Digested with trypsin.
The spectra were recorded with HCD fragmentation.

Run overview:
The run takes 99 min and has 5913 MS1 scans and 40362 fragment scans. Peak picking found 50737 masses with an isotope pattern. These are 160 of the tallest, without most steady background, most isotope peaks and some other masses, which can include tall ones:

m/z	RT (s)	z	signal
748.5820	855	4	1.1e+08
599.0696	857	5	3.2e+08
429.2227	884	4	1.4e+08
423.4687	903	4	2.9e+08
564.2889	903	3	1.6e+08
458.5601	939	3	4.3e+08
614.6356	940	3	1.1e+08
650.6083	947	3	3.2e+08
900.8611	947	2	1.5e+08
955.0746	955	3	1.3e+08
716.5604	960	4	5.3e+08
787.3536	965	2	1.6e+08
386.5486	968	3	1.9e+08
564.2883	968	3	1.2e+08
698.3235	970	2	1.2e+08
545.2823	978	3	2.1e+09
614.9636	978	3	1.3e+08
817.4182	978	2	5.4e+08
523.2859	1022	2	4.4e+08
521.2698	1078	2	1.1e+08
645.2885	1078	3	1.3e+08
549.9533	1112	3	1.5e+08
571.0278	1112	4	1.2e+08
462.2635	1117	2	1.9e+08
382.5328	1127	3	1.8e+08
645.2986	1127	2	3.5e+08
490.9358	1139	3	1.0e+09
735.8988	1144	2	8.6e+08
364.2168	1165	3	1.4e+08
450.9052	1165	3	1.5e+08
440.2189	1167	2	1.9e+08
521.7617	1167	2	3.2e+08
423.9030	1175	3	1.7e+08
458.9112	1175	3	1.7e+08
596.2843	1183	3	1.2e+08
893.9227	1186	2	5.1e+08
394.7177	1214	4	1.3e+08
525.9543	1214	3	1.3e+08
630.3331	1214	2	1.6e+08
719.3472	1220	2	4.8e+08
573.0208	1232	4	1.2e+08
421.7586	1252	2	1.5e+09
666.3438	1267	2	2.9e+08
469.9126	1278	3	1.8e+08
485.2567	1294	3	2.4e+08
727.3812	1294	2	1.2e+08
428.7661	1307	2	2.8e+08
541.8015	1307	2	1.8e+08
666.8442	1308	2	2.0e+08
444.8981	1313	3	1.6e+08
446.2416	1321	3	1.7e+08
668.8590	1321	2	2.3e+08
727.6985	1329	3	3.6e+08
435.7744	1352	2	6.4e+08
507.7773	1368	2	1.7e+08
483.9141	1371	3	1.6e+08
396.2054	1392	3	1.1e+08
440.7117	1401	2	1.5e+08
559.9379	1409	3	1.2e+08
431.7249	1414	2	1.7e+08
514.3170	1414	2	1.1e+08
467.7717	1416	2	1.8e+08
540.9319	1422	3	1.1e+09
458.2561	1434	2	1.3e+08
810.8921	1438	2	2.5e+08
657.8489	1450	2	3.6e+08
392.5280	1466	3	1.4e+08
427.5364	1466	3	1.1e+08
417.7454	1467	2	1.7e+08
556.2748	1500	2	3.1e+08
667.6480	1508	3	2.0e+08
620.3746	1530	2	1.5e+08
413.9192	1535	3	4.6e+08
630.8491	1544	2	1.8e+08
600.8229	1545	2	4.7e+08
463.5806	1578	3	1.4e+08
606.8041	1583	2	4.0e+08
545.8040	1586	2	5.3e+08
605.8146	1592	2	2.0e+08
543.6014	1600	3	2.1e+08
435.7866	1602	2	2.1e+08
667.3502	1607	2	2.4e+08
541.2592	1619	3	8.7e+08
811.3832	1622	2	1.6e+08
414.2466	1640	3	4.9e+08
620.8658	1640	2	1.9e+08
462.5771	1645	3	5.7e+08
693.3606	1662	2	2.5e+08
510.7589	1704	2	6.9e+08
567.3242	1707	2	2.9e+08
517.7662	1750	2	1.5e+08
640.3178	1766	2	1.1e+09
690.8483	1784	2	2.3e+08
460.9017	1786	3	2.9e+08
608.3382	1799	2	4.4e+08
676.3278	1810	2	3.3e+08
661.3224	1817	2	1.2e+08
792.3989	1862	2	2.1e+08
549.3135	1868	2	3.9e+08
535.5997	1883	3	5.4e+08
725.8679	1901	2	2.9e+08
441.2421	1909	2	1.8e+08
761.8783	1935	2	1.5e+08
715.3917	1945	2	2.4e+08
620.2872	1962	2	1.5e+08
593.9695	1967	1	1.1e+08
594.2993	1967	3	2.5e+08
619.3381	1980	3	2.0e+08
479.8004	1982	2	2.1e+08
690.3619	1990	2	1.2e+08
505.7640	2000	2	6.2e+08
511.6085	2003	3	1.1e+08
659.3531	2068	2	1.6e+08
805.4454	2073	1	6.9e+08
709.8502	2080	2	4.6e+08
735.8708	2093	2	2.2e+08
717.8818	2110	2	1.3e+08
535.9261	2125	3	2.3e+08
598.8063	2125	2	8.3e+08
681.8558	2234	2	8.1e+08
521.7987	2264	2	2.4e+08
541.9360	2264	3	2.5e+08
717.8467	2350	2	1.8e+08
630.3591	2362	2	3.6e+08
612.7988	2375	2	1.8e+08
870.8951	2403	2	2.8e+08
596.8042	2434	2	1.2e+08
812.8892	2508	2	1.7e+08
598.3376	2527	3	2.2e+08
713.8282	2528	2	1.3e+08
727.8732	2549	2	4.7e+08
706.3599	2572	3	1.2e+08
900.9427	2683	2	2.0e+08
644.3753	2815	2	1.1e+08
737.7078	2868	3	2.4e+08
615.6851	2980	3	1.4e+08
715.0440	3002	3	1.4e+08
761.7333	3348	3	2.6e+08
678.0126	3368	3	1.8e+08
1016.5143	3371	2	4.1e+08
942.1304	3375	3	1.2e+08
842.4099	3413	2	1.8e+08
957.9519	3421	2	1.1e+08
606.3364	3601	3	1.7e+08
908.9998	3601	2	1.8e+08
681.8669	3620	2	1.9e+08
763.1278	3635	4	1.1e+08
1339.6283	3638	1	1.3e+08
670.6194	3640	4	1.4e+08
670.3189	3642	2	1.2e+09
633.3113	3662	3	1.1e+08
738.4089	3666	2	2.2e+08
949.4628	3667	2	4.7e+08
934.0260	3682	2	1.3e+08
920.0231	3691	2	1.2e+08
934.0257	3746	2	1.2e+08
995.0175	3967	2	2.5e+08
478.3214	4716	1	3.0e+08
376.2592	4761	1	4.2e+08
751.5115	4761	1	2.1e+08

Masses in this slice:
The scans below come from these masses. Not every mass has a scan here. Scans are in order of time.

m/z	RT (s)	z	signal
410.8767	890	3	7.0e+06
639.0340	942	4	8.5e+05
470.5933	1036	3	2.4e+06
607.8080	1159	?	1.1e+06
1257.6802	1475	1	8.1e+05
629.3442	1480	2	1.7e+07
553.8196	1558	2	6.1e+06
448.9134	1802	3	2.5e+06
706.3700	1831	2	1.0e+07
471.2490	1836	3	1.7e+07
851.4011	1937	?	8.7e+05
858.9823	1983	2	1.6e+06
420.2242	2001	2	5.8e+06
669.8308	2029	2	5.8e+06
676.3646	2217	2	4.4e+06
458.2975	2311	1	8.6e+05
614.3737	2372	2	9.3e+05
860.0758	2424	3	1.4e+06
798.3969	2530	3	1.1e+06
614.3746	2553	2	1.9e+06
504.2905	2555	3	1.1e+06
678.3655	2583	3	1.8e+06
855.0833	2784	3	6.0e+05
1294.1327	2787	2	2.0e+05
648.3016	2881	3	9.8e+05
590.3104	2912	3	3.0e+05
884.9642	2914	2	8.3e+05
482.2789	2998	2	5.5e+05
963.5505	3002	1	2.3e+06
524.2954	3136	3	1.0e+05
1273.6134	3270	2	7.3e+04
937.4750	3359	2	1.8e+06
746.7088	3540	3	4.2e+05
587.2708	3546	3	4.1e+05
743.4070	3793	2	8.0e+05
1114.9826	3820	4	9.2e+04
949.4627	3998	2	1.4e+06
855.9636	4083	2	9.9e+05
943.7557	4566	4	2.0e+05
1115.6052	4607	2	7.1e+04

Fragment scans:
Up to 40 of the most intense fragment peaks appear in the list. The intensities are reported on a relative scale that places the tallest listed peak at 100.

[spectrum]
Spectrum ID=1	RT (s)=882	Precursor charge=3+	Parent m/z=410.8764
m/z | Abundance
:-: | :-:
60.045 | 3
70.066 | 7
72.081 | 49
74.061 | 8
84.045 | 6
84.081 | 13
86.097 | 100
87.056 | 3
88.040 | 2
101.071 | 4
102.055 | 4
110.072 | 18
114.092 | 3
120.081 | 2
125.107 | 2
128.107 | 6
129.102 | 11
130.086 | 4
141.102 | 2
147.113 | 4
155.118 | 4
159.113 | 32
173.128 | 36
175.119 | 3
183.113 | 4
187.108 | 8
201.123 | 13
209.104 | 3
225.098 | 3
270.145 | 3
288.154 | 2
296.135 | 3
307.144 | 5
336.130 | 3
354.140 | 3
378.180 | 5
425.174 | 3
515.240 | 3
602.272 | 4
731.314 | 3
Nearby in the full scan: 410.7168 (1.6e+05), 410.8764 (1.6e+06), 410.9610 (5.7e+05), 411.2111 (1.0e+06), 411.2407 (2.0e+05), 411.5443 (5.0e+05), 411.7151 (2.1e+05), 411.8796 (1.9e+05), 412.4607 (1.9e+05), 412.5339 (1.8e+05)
Peptide candidates:
- LSVTVESHAC[+57.0215]K (confidence 99%)
What each peak is: imm. S at 60.045, imm. V at 72.081, y1^2+ at 74.061, imm. E-H2O at 84.045, imm. K-NH3 at 84.081, imm. L/I at 86.097, imm. E at 102.055, imm. H at 110.072, y1-H2O at 129.102, y1-NH3 at 130.086, y1 at 147.113, SV-CO internal at 159.113, a2 at 173.128, b2-H2O at 183.113, SV internal at 187.108, b2 at 201.123, HA internal at 209.104, SH internal at 225.098, SVT-H2O internal at 270.145, SVT internal at 288.154, SHA internal at 296.135, y2 at 307.144, ESH-H2O internal at 336.130, ESH internal at 354.140, y3 at 378.180, y4 at 515.240, y5 at 602.272, y6 at 731.314

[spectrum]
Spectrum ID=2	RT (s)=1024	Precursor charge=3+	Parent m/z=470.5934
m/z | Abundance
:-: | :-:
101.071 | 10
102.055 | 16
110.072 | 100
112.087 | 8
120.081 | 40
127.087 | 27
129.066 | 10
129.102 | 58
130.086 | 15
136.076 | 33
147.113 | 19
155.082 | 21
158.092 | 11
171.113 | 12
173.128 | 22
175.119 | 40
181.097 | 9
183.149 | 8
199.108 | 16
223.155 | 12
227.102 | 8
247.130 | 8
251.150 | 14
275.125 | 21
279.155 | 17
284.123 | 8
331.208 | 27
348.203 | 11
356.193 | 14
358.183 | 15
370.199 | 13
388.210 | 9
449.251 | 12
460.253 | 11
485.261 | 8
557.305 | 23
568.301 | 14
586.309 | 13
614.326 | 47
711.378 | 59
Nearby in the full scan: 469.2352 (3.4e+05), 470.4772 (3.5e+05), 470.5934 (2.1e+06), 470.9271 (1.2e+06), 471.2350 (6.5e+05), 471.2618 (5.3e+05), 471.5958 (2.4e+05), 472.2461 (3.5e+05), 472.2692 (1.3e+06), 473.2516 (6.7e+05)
Peptide candidates:
- TPIHHIPGPEGVR (confidence 99%)
What each peak is: imm. E at 102.055, imm. H at 110.072, imm. R-NH3 at 112.087, PG-CO internal at 127.087, PG internal at 155.082, y1-NH3 at 158.092, a2 at 171.113, y1 at 175.119, b2-H2O at 181.097, b2 at 199.108, IH-CO internal at 223.155, PE internal at 227.102, HH-CO internal at 247.130, IH internal at 251.150, HH internal at 275.125, y5^2+ at 279.155, GPE internal at 284.123, y3 at 331.208, PIH internal at 348.203, y7^2+ at 356.193, IHH internal at 388.210, b4 at 449.251, y4 at 460.253, PIHH internal at 485.261, y5 at 557.305, b5-H2O at 568.301, b5 at 586.309, y6 at 614.326, y7 at 711.378

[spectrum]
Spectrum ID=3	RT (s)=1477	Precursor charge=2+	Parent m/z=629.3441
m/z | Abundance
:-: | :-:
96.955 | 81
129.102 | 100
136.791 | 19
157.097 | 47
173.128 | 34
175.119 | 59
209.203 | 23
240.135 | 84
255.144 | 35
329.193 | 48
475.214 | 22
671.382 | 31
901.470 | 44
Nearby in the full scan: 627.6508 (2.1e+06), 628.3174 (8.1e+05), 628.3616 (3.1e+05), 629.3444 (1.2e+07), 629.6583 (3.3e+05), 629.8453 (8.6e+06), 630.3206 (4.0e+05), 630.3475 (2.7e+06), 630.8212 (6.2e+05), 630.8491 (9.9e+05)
Peptide candidates:
- GVTVTETQLPGR (confidence 90%)
What each peak is: a2 at 129.102, b2 at 157.097, y1 at 175.119, b3-H2O at 240.135, y3 at 329.193, y6 at 671.382, y8 at 901.470

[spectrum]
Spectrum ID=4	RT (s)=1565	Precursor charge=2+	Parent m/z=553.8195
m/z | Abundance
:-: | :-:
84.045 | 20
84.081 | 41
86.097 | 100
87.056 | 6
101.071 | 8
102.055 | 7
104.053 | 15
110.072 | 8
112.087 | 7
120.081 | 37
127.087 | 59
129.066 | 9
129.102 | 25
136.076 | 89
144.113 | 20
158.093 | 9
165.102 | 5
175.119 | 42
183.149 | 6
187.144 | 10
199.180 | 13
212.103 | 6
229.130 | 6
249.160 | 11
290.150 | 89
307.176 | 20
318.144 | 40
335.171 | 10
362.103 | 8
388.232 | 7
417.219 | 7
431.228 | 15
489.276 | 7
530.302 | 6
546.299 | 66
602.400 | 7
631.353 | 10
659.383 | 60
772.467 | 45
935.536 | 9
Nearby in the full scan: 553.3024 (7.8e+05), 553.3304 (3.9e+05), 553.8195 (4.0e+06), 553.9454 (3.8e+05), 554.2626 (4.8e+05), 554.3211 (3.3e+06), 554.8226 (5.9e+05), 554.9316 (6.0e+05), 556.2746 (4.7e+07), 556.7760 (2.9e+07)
Peptide candidates:
- K[+43.0058]YLNEKLR (confidence 85%)
What each peak is: imm. E-H2O at 84.045, imm. K-NH3 at 84.081, imm. L/I at 86.097, imm. N at 87.056, imm. E at 102.055, imm. R-NH3 at 112.087, imm. Y at 136.076, a1 at 144.113, y1-NH3 at 158.093, y1 at 175.119, a2 at 307.176, b2-NH3 at 318.144, b2 at 335.171, b3-NH3 at 431.228, y5 at 659.383, y6 at 772.467, y7 at 935.536

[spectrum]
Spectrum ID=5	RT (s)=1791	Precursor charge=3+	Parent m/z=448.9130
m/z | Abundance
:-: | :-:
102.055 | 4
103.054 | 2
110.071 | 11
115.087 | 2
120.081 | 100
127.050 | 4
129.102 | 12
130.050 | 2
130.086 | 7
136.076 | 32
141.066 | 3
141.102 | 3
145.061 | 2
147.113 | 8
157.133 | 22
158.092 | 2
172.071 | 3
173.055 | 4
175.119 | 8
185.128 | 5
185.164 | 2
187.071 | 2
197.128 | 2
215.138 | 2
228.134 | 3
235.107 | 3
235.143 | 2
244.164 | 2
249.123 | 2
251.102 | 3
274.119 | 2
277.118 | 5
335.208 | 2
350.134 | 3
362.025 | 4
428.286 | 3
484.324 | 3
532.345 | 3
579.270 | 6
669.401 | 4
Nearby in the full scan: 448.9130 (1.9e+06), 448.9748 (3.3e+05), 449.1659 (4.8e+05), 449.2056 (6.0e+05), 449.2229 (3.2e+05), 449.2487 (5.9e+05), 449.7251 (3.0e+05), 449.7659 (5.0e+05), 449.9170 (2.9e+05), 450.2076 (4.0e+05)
Peptide candidates:
- [+57.0215]-AVADYVHSKGLK (confidence 35%)
What each peak is: imm. H at 110.071, y1-H2O at 129.102, y1-NH3 at 130.086, imm. Y at 136.076, y1 at 147.113, b2 at 228.134, y6^2+ at 335.208, ADY internal at 350.134, y4-NH3 at 428.286, y5 at 532.345, y6 at 669.401

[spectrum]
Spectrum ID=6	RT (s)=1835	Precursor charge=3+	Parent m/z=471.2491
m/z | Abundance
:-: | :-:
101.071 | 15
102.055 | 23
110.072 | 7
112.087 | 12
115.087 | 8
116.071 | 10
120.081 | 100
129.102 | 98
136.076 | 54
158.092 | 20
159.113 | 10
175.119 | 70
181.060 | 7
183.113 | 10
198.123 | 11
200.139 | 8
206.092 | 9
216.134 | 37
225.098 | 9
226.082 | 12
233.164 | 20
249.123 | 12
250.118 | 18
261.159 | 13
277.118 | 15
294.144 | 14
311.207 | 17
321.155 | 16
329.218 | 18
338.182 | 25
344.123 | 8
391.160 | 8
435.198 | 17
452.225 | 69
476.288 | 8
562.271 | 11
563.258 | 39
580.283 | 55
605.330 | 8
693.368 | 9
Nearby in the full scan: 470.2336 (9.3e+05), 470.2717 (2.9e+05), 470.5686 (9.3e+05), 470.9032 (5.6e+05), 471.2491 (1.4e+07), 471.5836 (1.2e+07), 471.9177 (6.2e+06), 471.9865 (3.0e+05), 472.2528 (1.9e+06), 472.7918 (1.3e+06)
Peptide candidates:
- SKIFENLQNYR (confidence 99%)
What each peak is: imm. Q at 101.071, imm. E at 102.055, imm. R-NH3 at 112.087, imm. F at 120.081, imm. Y at 136.076, y1-NH3 at 158.092, y1 at 175.119, b2-H2O at 198.123, b2 at 216.134, IF-CO internal at 233.164, FE-CO internal at 249.123, IF internal at 261.159, FE internal at 277.118, b3-H2O at 311.207, y2-NH3 at 321.155, b3 at 329.218, y2 at 338.182, FEN internal at 391.160, y3-NH3 at 435.198, y3 at 452.225, b4 at 476.288, y4-H2O at 562.271, y4-NH3 at 563.258, y4 at 580.283, b5 at 605.330, y5 at 693.368

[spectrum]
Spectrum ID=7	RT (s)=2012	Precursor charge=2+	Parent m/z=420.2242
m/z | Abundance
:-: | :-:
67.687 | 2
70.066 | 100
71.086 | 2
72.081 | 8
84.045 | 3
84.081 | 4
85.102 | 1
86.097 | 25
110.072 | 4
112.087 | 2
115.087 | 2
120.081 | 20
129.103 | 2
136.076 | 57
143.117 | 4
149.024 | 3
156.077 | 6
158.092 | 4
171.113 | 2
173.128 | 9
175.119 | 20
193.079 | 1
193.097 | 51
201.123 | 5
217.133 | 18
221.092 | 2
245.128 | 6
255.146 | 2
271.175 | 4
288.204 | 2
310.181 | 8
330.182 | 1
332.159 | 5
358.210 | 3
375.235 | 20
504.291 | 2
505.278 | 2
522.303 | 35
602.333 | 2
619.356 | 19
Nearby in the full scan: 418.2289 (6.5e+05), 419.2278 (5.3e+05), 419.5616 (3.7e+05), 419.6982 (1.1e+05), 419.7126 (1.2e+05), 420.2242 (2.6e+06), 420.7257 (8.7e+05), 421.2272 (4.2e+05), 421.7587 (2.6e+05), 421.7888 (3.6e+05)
Peptide candidates:
- GYPFSLR (confidence 85%)
What each peak is: imm. P at 70.066, imm. L/I at 86.097, imm. R-NH3 at 112.087, imm. F at 120.081, imm. Y at 136.076, y1-NH3 at 158.092, SL-CO internal at 173.128, y1 at 175.119, a2 at 193.097, SL internal at 201.123, PF-CO internal at 217.133, b2 at 221.092, PF internal at 245.128, y2-NH3 at 271.175, y2 at 288.204, y5^2+ at 310.181, PFS internal at 332.159, y3-NH3 at 358.210, y3 at 375.235, y4-H2O at 504.291, y4-NH3 at 505.278, y4 at 522.303, y5-NH3 at 602.333, y5 at 619.356

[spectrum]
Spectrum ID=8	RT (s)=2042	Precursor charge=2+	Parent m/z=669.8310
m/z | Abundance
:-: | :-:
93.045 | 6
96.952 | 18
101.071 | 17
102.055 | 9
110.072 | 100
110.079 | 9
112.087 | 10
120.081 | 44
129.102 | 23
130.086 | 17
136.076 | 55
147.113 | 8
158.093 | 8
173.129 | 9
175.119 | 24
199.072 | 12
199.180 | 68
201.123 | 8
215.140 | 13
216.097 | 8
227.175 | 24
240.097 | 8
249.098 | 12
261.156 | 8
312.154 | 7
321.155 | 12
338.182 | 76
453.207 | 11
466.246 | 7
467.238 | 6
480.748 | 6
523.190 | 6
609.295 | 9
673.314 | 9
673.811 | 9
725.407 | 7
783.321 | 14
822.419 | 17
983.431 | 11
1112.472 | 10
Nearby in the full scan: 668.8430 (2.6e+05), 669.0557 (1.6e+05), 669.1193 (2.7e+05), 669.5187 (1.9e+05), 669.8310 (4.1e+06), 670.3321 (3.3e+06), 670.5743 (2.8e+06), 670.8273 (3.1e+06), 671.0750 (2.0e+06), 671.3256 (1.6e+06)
Peptide candidates:
- LLESLSQDDYR (confidence 99%)
What each peak is: imm. Q at 101.071, imm. E at 102.055, imm. R-NH3 at 112.087, imm. Y at 136.076, y1-NH3 at 158.093, SL-CO internal at 173.129, y1 at 175.119, a2 at 199.180, SL internal at 201.123, SQ internal at 216.097, b2 at 227.175, y2-NH3 at 321.155, y2 at 338.182, y3 at 453.207, y6 at 783.321, y8 at 983.431, y9 at 1112.472

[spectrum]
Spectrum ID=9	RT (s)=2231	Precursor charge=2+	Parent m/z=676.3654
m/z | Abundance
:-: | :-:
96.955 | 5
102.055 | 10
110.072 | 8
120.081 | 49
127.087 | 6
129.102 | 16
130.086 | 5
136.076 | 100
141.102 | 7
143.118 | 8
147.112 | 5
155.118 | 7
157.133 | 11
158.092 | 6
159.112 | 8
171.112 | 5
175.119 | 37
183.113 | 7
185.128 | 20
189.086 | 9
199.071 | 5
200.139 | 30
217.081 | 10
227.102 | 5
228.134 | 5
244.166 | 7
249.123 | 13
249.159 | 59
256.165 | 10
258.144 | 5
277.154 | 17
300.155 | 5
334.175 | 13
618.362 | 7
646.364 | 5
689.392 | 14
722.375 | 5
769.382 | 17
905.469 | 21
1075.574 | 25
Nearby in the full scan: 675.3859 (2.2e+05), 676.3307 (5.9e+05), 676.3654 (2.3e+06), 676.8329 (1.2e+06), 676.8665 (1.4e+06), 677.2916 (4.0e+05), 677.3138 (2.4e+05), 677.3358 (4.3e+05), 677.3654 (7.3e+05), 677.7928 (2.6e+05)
Peptide candidates:
- YIGLSEASAATIR (confidence 99%)
What each peak is: imm. E at 102.055, imm. Y at 136.076, IG-CO internal at 143.118, y1-NH3 at 158.092, IG internal at 171.112, y1 at 175.119, SE-CO internal at 189.086, SE-H2O internal at 199.071, SE internal at 217.081, a2 at 249.159, GLS internal at 258.144, b2 at 277.154, b3 at 334.175, y6 at 618.362, y7 at 689.392, y9 at 905.469, y11 at 1075.574

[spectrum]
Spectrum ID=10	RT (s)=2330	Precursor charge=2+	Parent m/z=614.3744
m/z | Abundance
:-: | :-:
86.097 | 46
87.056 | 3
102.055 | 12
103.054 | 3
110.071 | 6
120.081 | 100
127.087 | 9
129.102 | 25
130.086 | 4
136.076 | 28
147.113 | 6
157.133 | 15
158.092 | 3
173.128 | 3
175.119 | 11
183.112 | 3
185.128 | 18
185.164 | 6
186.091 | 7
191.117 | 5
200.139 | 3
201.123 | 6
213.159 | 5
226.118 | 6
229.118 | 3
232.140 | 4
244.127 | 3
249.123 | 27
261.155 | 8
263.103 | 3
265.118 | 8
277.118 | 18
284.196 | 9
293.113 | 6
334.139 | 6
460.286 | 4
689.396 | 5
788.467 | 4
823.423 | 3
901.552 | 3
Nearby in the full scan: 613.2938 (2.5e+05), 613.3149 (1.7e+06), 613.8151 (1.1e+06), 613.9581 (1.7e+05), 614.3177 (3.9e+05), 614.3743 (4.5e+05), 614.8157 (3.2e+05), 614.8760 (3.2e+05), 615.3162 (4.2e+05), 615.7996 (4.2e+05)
Peptide candidates: no confident match

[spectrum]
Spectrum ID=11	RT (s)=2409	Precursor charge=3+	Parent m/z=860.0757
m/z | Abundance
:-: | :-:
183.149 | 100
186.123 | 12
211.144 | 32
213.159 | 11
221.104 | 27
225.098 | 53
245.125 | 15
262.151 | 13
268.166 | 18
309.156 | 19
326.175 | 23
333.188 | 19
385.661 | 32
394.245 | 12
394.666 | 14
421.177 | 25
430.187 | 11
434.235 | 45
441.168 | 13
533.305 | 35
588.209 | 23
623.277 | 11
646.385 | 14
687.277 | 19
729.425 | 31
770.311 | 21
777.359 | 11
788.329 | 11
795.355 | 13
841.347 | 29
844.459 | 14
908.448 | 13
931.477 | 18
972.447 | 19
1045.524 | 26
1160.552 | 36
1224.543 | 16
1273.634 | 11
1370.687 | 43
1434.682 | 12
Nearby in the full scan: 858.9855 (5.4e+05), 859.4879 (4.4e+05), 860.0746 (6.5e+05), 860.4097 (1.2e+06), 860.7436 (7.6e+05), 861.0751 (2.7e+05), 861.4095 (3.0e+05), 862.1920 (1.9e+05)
Peptide candidates:
- SHTDM[+15.9949]VTAIATPIDNSDM[+15.9949]IVTASR (confidence 99%)
What each peak is: PI-CO internal at 183.149, PI internal at 211.144, IV internal at 213.159, b2 at 225.098, y2-NH3 at 245.125, y2 at 262.151, y3 at 333.188, b7-H2O^2+ at 385.661, b7^2+ at 394.666, b8-H2O^2+ at 421.177, b8^2+ at 430.187, y4 at 434.235, b4 at 441.168, y5 at 533.305, b5 at 588.209, b6-CH4SO at 623.277, y6 at 646.385, b6 at 687.277, y7-CH4SO at 729.425, b7-H2O at 770.311, b7 at 788.329, b8-H2O at 841.347, y8 at 908.448, b9 at 972.447, y10-CH4SO at 1045.524, y11-CH4SO at 1160.552, y11 at 1224.543, y12-CH4SO at 1273.634, y13-CH4SO at 1370.687, y13 at 1434.682

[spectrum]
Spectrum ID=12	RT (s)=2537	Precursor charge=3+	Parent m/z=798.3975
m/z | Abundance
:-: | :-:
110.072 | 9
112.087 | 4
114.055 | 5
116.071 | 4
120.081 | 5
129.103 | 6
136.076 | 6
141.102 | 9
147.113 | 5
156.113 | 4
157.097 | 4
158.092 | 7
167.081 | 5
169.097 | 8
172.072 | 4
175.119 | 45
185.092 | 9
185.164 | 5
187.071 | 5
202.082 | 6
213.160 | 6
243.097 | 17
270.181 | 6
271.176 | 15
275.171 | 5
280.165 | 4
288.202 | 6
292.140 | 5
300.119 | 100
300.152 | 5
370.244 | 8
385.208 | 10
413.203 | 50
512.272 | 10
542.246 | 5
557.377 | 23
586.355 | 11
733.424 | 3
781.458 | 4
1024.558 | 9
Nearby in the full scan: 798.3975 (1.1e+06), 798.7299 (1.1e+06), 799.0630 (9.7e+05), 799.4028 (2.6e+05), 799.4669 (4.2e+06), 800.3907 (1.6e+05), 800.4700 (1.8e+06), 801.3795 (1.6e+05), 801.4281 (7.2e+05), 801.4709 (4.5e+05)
Peptide candidates:
- GNSTSNVPAPSIEDPGHFPTLGAK (confidence 90%)
What each peak is: imm. H at 110.072, imm. F at 120.081, y1-H2O at 129.103, y1 at 147.113, b2 at 172.072, y3 at 275.171, y4-H2O at 370.244, y6 at 586.355, y7 at 733.424, y10 at 1024.558

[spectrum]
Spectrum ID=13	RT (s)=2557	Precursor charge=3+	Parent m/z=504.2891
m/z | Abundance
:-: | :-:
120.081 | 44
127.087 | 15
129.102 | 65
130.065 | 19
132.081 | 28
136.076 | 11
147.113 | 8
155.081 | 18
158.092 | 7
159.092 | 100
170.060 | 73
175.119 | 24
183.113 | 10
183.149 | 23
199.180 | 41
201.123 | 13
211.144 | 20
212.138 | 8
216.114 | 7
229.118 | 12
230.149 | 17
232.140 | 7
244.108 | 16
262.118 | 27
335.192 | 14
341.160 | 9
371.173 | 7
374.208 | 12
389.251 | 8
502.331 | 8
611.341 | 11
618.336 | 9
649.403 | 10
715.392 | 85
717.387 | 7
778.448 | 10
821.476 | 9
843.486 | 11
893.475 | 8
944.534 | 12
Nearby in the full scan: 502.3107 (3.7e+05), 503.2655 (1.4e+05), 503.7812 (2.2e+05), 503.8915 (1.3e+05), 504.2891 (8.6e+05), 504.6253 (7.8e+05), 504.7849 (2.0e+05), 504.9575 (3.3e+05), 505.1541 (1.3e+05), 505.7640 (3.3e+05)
Peptide candidates:
- LIPGWTKPIC[+57.0215]IGR (confidence 98%)
What each peak is: y1-NH3 at 158.092, imm. W at 159.092, y1 at 175.119, a2 at 199.180, y2 at 232.140, PGW internal at 341.160, PIC[+57.0215] internal at 371.173, y5 at 618.336, y6 at 715.392, y7 at 843.486, y8 at 944.534

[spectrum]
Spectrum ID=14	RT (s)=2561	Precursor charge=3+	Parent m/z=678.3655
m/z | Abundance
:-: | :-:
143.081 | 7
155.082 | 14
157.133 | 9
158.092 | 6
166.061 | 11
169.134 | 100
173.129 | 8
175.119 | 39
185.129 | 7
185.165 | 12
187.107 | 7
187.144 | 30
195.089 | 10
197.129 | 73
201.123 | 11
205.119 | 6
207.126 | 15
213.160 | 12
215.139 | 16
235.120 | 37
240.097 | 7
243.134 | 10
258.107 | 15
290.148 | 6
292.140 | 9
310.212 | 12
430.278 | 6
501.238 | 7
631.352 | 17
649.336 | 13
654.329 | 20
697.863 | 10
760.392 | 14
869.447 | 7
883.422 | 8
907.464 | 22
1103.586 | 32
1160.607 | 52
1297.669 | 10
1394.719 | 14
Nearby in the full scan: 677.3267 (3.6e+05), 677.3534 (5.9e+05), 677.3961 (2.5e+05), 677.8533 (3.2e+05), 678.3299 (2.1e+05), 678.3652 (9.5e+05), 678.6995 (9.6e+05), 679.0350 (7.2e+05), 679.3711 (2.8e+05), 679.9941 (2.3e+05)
Peptide candidates:
- VPVLETPHGPVFESNAIAR (confidence 99%)
What each peak is: GP internal at 155.082, AI-CO internal at 157.133, y1-NH3 at 158.092, a2 at 169.134, y1 at 175.119, AI internal at 185.129, VL-CO internal at 185.165, HG internal at 195.089, b2 at 197.129, y4-NH3^2+ at 207.126, VL internal at 213.160, LE-CO internal at 215.139, PH internal at 235.120, LE internal at 243.134, PHG internal at 292.140, PVL internal at 310.212, y4 at 430.278, y6 at 631.352, y12^2+ at 649.336, y13^2+ at 697.863, y7 at 760.392, y16^2+ at 869.447, y8 at 907.464, y10 at 1103.586, y11 at 1160.607, y12 at 1297.669, y13 at 1394.719

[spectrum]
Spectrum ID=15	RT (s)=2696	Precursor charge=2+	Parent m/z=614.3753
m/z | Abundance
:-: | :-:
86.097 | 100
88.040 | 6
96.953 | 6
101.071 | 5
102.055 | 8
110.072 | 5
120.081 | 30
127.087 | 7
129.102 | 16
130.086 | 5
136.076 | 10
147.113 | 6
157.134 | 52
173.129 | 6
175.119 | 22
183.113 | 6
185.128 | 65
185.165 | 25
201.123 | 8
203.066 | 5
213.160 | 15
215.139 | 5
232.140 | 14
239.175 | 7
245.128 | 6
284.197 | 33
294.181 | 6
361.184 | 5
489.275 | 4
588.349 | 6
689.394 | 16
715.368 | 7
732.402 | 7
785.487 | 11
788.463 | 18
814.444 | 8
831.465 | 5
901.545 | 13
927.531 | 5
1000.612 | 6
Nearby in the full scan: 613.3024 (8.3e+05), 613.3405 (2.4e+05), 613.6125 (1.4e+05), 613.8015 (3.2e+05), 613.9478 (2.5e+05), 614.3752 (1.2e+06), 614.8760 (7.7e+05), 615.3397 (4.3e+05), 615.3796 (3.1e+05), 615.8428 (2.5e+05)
Peptide candidates:
- [+43.0058]-AIVIVTVKEGR (confidence 50%)
What each peak is: imm. L/I at 86.097, imm. E at 102.055, y1 at 175.119, y2 at 232.140, y3 at 361.184, y4 at 489.275, y5 at 588.349, y6 at 689.394, y7 at 788.463, y8 at 901.545, y9 at 1000.612

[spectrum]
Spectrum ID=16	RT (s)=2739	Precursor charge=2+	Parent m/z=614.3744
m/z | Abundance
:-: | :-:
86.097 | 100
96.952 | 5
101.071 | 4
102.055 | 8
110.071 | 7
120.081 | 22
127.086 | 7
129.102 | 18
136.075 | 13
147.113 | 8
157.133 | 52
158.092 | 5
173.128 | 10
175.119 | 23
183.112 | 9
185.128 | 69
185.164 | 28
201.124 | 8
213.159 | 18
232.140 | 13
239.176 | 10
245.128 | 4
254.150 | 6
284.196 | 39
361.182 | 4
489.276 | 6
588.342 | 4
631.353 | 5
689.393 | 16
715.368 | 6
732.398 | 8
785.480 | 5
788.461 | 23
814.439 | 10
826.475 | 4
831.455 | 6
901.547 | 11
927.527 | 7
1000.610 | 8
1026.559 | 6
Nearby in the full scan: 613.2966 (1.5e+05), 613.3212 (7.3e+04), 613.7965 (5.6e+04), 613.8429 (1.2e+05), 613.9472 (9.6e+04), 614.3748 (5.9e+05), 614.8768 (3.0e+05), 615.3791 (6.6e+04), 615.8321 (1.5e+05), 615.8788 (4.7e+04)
Peptide candidates: unidentified

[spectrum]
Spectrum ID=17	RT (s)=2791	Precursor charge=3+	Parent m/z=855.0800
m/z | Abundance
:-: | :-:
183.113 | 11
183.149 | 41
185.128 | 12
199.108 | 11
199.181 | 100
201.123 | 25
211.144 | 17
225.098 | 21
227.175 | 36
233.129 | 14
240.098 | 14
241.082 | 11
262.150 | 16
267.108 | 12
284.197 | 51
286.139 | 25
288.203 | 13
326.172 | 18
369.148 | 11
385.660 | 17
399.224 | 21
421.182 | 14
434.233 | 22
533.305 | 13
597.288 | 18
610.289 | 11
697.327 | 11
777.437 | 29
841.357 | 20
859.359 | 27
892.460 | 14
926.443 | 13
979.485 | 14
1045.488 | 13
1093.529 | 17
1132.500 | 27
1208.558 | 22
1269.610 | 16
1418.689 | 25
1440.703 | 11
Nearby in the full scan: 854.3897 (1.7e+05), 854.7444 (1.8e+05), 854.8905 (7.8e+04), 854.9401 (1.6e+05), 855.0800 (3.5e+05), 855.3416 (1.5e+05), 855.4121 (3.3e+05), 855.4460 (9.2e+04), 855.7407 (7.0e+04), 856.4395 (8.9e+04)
Peptide candidates:
- SHTDM[+15.9949]VTAIATPIDNSDMIVTASR as its M+1 isotope (confidence 90%)
What each peak is: b2 at 225.098, y2 at 262.150, PID internal at 326.172, b7-H2O^2+ at 385.660, b8-H2O^2+ at 421.182, y4 at 434.233, y5 at 533.305, y7 at 777.437, b8-H2O at 841.357, b8 at 859.359, y8 at 892.460, y9 at 979.485, y10 at 1093.529, y11 at 1208.558, y13 at 1418.689

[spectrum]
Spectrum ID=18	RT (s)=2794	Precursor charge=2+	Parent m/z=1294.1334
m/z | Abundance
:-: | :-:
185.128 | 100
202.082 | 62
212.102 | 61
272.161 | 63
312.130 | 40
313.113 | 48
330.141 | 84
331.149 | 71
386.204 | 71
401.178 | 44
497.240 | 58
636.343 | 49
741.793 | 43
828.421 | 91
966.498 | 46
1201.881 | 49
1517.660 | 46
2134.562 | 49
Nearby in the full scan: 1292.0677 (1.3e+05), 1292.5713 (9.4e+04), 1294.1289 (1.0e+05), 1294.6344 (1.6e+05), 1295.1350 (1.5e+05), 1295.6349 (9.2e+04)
Peptide candidates:
- LASNQC[+57.0215]SSYITGQVLHPNGGTVVNA (confidence 50%)
What each peak is: b2 at 185.128, b3 at 272.161, SNQ-H2O internal at 312.130, SNQ internal at 330.141, b4 at 386.204, ASNQ internal at 401.178, b5-NH3 at 497.240, y9 at 828.421

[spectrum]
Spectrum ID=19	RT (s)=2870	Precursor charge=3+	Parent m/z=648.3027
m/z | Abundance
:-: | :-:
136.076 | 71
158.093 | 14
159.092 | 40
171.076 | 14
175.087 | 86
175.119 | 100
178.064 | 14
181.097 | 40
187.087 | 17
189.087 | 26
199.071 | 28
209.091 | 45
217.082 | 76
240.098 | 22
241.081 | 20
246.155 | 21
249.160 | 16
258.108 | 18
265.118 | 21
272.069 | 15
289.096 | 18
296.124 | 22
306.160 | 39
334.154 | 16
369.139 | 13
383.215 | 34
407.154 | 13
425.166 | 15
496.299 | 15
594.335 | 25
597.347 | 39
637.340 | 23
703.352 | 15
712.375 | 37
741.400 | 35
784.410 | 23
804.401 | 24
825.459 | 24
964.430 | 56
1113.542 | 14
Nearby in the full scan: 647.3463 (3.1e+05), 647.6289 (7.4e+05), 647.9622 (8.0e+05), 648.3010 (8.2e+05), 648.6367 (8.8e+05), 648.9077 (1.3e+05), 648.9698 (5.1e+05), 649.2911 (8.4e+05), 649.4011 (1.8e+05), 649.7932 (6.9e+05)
Peptide candidates:
- [-17.0265]-QPSELYEC[+57.0215]QLDTIHAR (confidence 99%)
What each peak is: imm. Y at 136.076, y1-NH3 at 158.093, y1 at 175.119, a2 at 181.097, SE-CO internal at 189.087, SE-H2O internal at 199.071, b2 at 209.091, SE internal at 217.082, y2 at 246.155, C[+57.0215]Q internal at 289.096, b3 at 296.124, y3 at 383.215, b4-H2O at 407.154, b4 at 425.166, y4 at 496.299, y5 at 597.347, y6 at 712.375, y7 at 825.459, y9 at 1113.542

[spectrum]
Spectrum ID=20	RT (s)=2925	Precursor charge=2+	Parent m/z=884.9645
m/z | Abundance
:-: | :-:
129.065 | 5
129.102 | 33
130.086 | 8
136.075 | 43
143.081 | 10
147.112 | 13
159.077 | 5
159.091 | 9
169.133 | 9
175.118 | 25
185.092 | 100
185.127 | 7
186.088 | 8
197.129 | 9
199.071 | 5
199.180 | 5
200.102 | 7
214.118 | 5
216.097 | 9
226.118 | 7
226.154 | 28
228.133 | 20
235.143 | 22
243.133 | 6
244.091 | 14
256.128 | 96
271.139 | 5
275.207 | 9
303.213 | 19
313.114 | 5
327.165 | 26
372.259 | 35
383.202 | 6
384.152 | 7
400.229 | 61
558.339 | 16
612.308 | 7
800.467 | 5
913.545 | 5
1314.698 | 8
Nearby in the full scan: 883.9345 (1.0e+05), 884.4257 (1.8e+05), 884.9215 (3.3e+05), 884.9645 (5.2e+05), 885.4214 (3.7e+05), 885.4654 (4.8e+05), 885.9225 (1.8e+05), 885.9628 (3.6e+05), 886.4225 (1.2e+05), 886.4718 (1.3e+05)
Peptide candidates:
- [+42.0106]-AAAAQSNAELLEWPKK (confidence 99%)
What each peak is: y1-H2O at 129.102, y1-NH3 at 130.086, AA internal at 143.081, y1 at 147.112, imm. W at 159.091, b2 at 185.092, NA internal at 186.088, AQ internal at 200.102, AAA internal at 214.118, QS internal at 216.097, PK internal at 226.154, a3 at 228.133, EL internal at 243.133, b3 at 256.128, AAQ internal at 271.139, y2 at 275.207, b4 at 327.165, y3 at 372.259, y4 at 558.339, y6 at 800.467, y7 at 913.545, y11 at 1314.698

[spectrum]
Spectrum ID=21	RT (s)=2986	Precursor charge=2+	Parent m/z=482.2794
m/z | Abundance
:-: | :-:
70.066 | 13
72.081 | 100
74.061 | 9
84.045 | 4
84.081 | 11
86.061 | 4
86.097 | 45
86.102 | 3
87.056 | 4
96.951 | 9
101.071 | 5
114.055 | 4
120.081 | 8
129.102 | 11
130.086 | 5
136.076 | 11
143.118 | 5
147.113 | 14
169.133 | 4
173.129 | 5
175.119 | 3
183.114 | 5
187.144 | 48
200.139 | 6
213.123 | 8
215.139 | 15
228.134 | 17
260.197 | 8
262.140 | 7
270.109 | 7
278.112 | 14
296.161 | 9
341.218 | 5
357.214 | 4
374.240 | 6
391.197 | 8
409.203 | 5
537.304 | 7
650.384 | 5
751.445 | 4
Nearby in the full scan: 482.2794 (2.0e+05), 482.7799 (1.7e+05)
Peptide candidates:
- [+42.0106]-AVTLYNLK (confidence 99%)
What each peak is: imm. V at 72.081, imm. T at 74.061, imm. K-NH3 at 84.081, a1 at 86.061, imm. L/I at 86.097, imm. N at 87.056, b1 at 114.055, y1-H2O at 129.102, y1-NH3 at 130.086, imm. Y at 136.076, y1 at 147.113, TL-CO internal at 187.144, NL-CO internal at 200.139, b2 at 213.123, TL internal at 215.139, NL internal at 228.134, y2 at 260.197, YN internal at 278.112, b3-H2O at 296.161, y3-NH3 at 357.214, y3 at 374.240, LYN internal at 391.197, y4 at 537.304, y5 at 650.384

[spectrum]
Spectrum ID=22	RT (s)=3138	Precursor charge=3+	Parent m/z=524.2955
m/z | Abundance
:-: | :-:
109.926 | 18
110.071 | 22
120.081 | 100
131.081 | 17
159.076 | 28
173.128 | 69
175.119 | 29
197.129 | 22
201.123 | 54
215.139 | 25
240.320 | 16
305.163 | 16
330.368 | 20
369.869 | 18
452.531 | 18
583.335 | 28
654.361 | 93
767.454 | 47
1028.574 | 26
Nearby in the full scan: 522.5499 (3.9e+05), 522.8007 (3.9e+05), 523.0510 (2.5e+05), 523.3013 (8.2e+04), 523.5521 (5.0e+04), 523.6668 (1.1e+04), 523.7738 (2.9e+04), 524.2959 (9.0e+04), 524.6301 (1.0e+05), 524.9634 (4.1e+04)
Peptide candidates:
- ISITGAGGFIASHLAR (confidence 75%)
- ISITGAGGFIASHIAR (confidence 15%)
The I/L forms fit the peaks equally well.
What each peak is for the leading candidate: imm. H at 110.071, imm. F at 120.081, TG-CO internal at 131.081, TG internal at 159.076, a2 at 173.128, y1 at 175.119, IT-H2O internal at 197.129, b2 at 201.123, IT internal at 215.139, y5 at 583.335, y6 at 654.361, y7 at 767.454, y10 at 1028.574

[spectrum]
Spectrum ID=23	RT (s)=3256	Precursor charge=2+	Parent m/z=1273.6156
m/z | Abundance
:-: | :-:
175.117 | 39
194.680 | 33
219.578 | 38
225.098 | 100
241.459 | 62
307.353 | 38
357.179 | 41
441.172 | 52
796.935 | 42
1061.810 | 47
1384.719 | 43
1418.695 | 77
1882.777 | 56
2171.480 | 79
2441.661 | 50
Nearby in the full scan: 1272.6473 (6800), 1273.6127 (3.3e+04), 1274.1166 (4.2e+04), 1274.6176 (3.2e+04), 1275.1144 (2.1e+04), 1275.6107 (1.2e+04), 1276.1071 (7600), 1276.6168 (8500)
Peptide candidates:
- SHTDMVTAIATPIDNSDMIVTASR (confidence 60%)
What each peak is: y1 at 175.117, b2 at 225.098, b4 at 441.172, y13 at 1418.695

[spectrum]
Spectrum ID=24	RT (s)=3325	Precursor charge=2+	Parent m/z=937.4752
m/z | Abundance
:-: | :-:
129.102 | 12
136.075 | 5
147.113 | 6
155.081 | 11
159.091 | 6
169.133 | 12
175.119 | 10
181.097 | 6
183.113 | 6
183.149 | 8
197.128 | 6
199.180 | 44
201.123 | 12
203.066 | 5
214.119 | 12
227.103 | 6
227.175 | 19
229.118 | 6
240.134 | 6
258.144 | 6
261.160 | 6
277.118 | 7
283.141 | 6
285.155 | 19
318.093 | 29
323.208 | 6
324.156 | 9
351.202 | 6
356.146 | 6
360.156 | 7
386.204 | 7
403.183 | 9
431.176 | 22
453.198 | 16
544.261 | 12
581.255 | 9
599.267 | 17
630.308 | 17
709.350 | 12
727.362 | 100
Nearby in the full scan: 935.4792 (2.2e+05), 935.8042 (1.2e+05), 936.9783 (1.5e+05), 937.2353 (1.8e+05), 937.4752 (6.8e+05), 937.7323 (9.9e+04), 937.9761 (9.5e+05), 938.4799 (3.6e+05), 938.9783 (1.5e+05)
Peptide candidates:
- IISDDIFETLPPEEQK (confidence 90%)
What each peak is: y1-H2O at 129.102, y1 at 147.113, IS-H2O internal at 183.113, a2 at 199.180, IS internal at 201.123, SD internal at 203.066, PE internal at 227.103, b2 at 227.175, DI internal at 229.118, y2-NH3 at 258.144, IF internal at 261.160, FE internal at 277.118, SDD internal at 318.093, PPE internal at 324.156, PEE internal at 356.146, y3-H2O at 386.204, ISDD internal at 431.176, PPEE internal at 453.198, b5 at 544.261, PPEEQ internal at 581.255, y5 at 630.308, y6-H2O at 709.350, y6 at 727.362

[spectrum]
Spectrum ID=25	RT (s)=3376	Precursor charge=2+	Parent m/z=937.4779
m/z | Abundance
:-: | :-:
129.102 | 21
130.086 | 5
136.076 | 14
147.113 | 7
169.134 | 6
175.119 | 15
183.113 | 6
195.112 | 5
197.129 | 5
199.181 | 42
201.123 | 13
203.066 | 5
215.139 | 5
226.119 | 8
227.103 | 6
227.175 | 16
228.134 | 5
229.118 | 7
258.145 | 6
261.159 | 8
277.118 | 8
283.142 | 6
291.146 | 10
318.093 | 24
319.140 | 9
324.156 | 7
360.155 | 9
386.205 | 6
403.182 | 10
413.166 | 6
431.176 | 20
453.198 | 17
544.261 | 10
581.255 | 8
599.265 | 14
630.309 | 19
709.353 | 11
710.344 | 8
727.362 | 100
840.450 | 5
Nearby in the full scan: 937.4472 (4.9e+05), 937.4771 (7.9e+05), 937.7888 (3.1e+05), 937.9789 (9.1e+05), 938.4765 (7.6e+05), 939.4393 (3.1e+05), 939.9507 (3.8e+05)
The same precursor as scan 24. Recurring here: scan 24's b2, b5, y1, y5 and y6.
Peptide candidates:
- IISDDIFETLPPEEQK (confidence 90%)
What each peak is: y1-H2O at 129.102, y1-NH3 at 130.086, y1 at 147.113, IS-H2O internal at 183.113, PP internal at 195.112, TL-H2O internal at 197.129, a2 at 199.181, IS internal at 201.123, SD internal at 203.066, TL internal at 215.139, PE internal at 227.103, b2 at 227.175, DI internal at 229.118, y2-NH3 at 258.145, IF internal at 261.159, FE internal at 277.118, SDD internal at 318.093, PPE internal at 324.156, y3-H2O at 386.205, ISDD internal at 431.176, PPEE internal at 453.198, b5 at 544.261, PPEEQ internal at 581.255, y5 at 630.309, y6-H2O at 709.353, y6 at 727.362, y7 at 840.450

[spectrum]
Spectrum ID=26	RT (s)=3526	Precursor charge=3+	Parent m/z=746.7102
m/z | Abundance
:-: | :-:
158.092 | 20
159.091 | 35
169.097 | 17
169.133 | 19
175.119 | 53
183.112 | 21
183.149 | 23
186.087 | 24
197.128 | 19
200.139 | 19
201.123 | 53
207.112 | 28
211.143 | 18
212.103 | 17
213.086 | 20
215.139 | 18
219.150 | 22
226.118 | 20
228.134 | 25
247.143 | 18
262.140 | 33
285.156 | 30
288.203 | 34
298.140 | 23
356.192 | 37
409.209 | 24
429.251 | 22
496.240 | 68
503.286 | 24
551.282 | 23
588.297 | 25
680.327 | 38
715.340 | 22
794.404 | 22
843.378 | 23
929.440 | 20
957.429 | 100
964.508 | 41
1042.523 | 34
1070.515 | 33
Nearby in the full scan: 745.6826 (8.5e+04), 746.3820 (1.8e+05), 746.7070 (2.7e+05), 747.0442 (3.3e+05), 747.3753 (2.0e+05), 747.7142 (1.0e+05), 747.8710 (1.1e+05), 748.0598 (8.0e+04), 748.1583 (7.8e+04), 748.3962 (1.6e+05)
Peptide candidates: no peptide assigned

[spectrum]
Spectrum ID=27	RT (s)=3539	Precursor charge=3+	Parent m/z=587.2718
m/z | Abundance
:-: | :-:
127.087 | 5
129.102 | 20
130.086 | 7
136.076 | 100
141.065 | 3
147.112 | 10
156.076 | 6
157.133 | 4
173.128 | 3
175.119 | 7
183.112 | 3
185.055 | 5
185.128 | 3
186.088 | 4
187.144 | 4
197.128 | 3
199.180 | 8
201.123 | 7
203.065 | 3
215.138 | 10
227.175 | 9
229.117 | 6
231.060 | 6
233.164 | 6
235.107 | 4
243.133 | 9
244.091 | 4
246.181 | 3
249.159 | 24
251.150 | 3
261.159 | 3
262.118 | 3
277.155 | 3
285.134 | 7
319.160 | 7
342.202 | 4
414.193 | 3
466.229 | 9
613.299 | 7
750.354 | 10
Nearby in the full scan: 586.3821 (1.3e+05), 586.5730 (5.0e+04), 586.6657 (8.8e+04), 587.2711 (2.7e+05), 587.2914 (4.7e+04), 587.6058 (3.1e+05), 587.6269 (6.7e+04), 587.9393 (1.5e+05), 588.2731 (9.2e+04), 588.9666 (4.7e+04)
Peptide candidates:
- YLDDFNEIHFFGDK (confidence 90%)
What each peak is: y1-H2O at 129.102, y1-NH3 at 130.086, imm. Y at 136.076, y1 at 147.112, LD-CO internal at 201.123, DD-CO internal at 203.065, EI-CO internal at 215.138, LD internal at 229.117, DD internal at 231.060, EI internal at 243.133, NE internal at 244.091, a2 at 249.159, IH internal at 251.150, FN internal at 262.118, b2 at 277.155, HF internal at 285.134, y3 at 319.160, y4 at 466.229, y5 at 613.299, y6 at 750.354

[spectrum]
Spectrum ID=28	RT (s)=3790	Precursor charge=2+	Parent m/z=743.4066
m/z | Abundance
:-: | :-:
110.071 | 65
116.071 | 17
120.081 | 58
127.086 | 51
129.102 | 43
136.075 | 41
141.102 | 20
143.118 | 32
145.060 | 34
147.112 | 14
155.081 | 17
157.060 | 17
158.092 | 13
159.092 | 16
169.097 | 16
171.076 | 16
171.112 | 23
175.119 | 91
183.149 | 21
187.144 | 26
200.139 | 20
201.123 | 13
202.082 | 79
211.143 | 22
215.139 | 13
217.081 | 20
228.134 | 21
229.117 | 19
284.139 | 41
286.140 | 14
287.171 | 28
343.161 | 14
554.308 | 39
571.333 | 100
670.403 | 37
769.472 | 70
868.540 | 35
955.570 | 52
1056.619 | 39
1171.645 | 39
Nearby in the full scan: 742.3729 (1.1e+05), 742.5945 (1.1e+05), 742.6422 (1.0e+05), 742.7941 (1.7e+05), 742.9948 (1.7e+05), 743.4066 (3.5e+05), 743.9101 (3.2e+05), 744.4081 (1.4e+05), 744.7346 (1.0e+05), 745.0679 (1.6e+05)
Peptide candidates:
- SGGLDTSVVVPWLR (confidence 99%)
What each peak is: GL-CO internal at 143.118, b2 at 145.060, y1-NH3 at 158.092, imm. W at 159.092, GL internal at 171.112, y1 at 175.119, LD-CO internal at 201.123, b3 at 202.082, DT internal at 217.081, GGL internal at 228.134, LD internal at 229.117, PW internal at 284.139, GLD internal at 286.140, GGLD internal at 343.161, y4-NH3 at 554.308, y4 at 571.333, y5 at 670.403, y6 at 769.472, y7 at 868.540, y8 at 955.570, y9 at 1056.619, y10 at 1171.645

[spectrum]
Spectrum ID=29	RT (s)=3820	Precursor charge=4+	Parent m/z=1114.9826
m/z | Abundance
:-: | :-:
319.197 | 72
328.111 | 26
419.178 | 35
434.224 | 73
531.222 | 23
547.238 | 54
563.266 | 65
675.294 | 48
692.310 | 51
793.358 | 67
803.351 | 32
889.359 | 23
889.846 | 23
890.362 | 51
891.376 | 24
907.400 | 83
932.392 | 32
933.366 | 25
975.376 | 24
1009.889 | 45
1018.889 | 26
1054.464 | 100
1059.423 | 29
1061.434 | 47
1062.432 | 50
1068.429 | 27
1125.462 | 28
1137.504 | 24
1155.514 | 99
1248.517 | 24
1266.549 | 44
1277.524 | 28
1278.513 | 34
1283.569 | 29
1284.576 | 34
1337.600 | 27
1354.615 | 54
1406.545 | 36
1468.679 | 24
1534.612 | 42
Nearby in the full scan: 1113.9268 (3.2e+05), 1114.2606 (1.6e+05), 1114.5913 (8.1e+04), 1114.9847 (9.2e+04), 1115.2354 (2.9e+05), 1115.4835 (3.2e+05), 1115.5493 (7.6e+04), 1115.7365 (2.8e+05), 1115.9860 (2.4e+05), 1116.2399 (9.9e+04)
Peptide candidates:
- SGHHQQEEESEEQNEGNSVLSGFSSEFLAQTFNTEEDTAK (confidence 99%)
What each peak is: y3 at 319.197, b4 at 419.178, y4 at 434.224, b5 at 547.238, y5 at 563.266, b6 at 675.294, y6 at 692.310, y7 at 793.358, b15^2+ at 889.846, y8 at 907.400, b17^2+ at 975.376, b18-H2O^2+ at 1009.889, b18^2+ at 1018.889, y9 at 1054.464, b19-H2O^2+ at 1059.423, b9 at 1062.432, b19^2+ at 1068.429, y10-H2O at 1137.504, y10 at 1155.514, y11-NH3 at 1266.549, y11 at 1283.569, y11 isotope at 1284.576, y12 at 1354.615

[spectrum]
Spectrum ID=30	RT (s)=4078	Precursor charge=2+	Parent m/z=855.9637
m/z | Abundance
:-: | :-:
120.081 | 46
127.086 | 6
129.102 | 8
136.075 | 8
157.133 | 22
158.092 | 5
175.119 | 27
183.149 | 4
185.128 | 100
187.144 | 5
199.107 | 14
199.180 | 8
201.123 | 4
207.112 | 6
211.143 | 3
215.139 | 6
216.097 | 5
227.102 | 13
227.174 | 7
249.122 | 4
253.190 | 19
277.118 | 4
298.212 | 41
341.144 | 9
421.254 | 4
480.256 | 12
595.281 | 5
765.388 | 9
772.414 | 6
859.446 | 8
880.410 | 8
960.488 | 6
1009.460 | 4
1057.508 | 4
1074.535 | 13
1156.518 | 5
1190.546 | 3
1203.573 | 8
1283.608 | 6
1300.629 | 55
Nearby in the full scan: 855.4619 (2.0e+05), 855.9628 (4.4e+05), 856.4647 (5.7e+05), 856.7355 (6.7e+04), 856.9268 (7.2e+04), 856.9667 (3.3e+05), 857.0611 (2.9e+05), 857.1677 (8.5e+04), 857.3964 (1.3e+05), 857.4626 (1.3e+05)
Peptide candidates:
- LALLPENTSGFFFVR (confidence 99%)
What each peak is: imm. F at 120.081, a2 at 157.133, y1-NH3 at 158.092, y1 at 175.119, LP-CO internal at 183.149, b2 at 185.128, PE-CO internal at 199.107, LL-CO internal at 199.180, LP internal at 211.143, NT internal at 216.097, PE internal at 227.102, LL internal at 227.174, b3 at 298.212, PEN internal at 341.144, y3 at 421.254, y6 at 772.414, y7 at 859.446, y8 at 960.488, y9-NH3 at 1057.508, y9 at 1074.535, y10 at 1203.573, y11-NH3 at 1283.608, y11 at 1300.629

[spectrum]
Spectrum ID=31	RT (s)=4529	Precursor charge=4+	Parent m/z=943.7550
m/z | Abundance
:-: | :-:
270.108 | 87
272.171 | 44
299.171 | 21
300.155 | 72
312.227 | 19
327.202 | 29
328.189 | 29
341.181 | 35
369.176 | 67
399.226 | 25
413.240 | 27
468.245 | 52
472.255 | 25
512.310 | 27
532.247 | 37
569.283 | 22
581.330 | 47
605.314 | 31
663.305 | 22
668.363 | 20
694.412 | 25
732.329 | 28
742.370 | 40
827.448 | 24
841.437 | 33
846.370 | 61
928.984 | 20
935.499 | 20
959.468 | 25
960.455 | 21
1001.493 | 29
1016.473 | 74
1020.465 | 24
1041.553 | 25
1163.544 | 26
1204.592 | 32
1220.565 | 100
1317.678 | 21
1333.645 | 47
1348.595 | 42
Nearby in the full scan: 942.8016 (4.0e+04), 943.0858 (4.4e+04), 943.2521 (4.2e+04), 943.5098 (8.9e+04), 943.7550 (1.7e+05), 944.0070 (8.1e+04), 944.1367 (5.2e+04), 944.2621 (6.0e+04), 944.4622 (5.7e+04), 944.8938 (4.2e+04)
Peptide candidates: not identified

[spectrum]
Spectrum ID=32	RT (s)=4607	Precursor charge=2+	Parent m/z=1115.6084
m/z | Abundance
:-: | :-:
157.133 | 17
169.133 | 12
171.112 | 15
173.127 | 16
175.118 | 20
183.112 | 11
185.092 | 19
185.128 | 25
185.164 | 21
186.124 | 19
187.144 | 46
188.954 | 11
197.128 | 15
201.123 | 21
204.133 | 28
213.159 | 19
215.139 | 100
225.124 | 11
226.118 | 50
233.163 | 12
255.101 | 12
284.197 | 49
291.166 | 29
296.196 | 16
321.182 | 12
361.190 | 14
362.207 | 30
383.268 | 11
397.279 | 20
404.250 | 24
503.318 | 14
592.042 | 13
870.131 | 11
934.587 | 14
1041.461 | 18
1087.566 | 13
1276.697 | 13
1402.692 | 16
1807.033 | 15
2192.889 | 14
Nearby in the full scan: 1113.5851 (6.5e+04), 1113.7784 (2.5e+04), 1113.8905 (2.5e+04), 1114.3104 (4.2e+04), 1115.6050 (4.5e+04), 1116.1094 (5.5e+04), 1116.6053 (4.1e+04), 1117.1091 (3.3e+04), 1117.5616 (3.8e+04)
Peptide candidates:
- TIFLPQHTDADYILVVLSGK (confidence 90%)
What each peak is: y2-H2O at 186.124, a2 at 187.144, b2-H2O at 197.128, y2 at 204.133, b2 at 215.139, y3 at 291.166, b3 at 362.207, y4 at 404.250, y5 at 503.318

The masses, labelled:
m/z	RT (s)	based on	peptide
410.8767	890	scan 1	LSVTVESHAC[+57.0215]K
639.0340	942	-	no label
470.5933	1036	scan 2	TPIHHIPGPEGVR
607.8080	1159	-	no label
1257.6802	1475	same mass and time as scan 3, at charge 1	GVTVTETQLPGR
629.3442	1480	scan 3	GVTVTETQLPGR
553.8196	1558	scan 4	K[+43.0058]YLNEKLR
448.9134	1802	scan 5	[+57.0215]-AVADYVHSKGLK (only a guess)
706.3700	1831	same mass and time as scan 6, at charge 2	SKIFENLQNYR
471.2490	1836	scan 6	SKIFENLQNYR
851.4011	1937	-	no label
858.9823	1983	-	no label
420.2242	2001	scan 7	GYPFSLR
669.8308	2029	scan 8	LLESLSQDDYR
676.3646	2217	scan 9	YIGLSEASAATIR
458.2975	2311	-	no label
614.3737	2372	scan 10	no label
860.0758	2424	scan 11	SHTDM[+15.9949]VTAIATPIDNSDM[+15.9949]IVTASR
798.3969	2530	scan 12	GNSTSNVPAPSIEDPGHFPTLGAK
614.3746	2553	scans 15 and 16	[+43.0058]-AIVIVTVKEGR (uncertain)
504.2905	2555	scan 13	LIPGWTKPIC[+57.0215]IGR
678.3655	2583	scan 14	VPVLETPHGPVFESNAIAR
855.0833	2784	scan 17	SHTDM[+15.9949]VTAIATPIDNSDMIVTASR as its M+1 isotope
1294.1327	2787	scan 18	LASNQC[+57.0215]SSYITGQVLHPNGGTVVNA (only a guess)
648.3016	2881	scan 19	[-17.0265]-QPSELYEC[+57.0215]QLDTIHAR
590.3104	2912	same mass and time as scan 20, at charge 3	[+42.0106]-AAAAQSNAELLEWPKK
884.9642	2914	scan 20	[+42.0106]-AAAAQSNAELLEWPKK
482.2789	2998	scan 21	[+42.0106]-AVTLYNLK
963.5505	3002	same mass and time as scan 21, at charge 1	[+42.0106]-AVTLYNLK
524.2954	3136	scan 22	ISITGAGGFIASHLAR (I or L uncertain)
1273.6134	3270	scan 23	SHTDMVTAIATPIDNSDMIVTASR (uncertain)
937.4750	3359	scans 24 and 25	IISDDIFETLPPEEQK
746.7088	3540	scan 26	no label
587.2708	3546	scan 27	YLDDFNEIHFFGDK
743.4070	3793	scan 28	SGGLDTSVVVPWLR
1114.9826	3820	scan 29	SGHHQQEEESEEQNEGNSVLSGFSSEFLAQTFNTEEDTAK
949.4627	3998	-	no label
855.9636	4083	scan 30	LALLPENTSGFFFVR
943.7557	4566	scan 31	no label
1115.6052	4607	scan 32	TIFLPQHTDADYILVVLSGK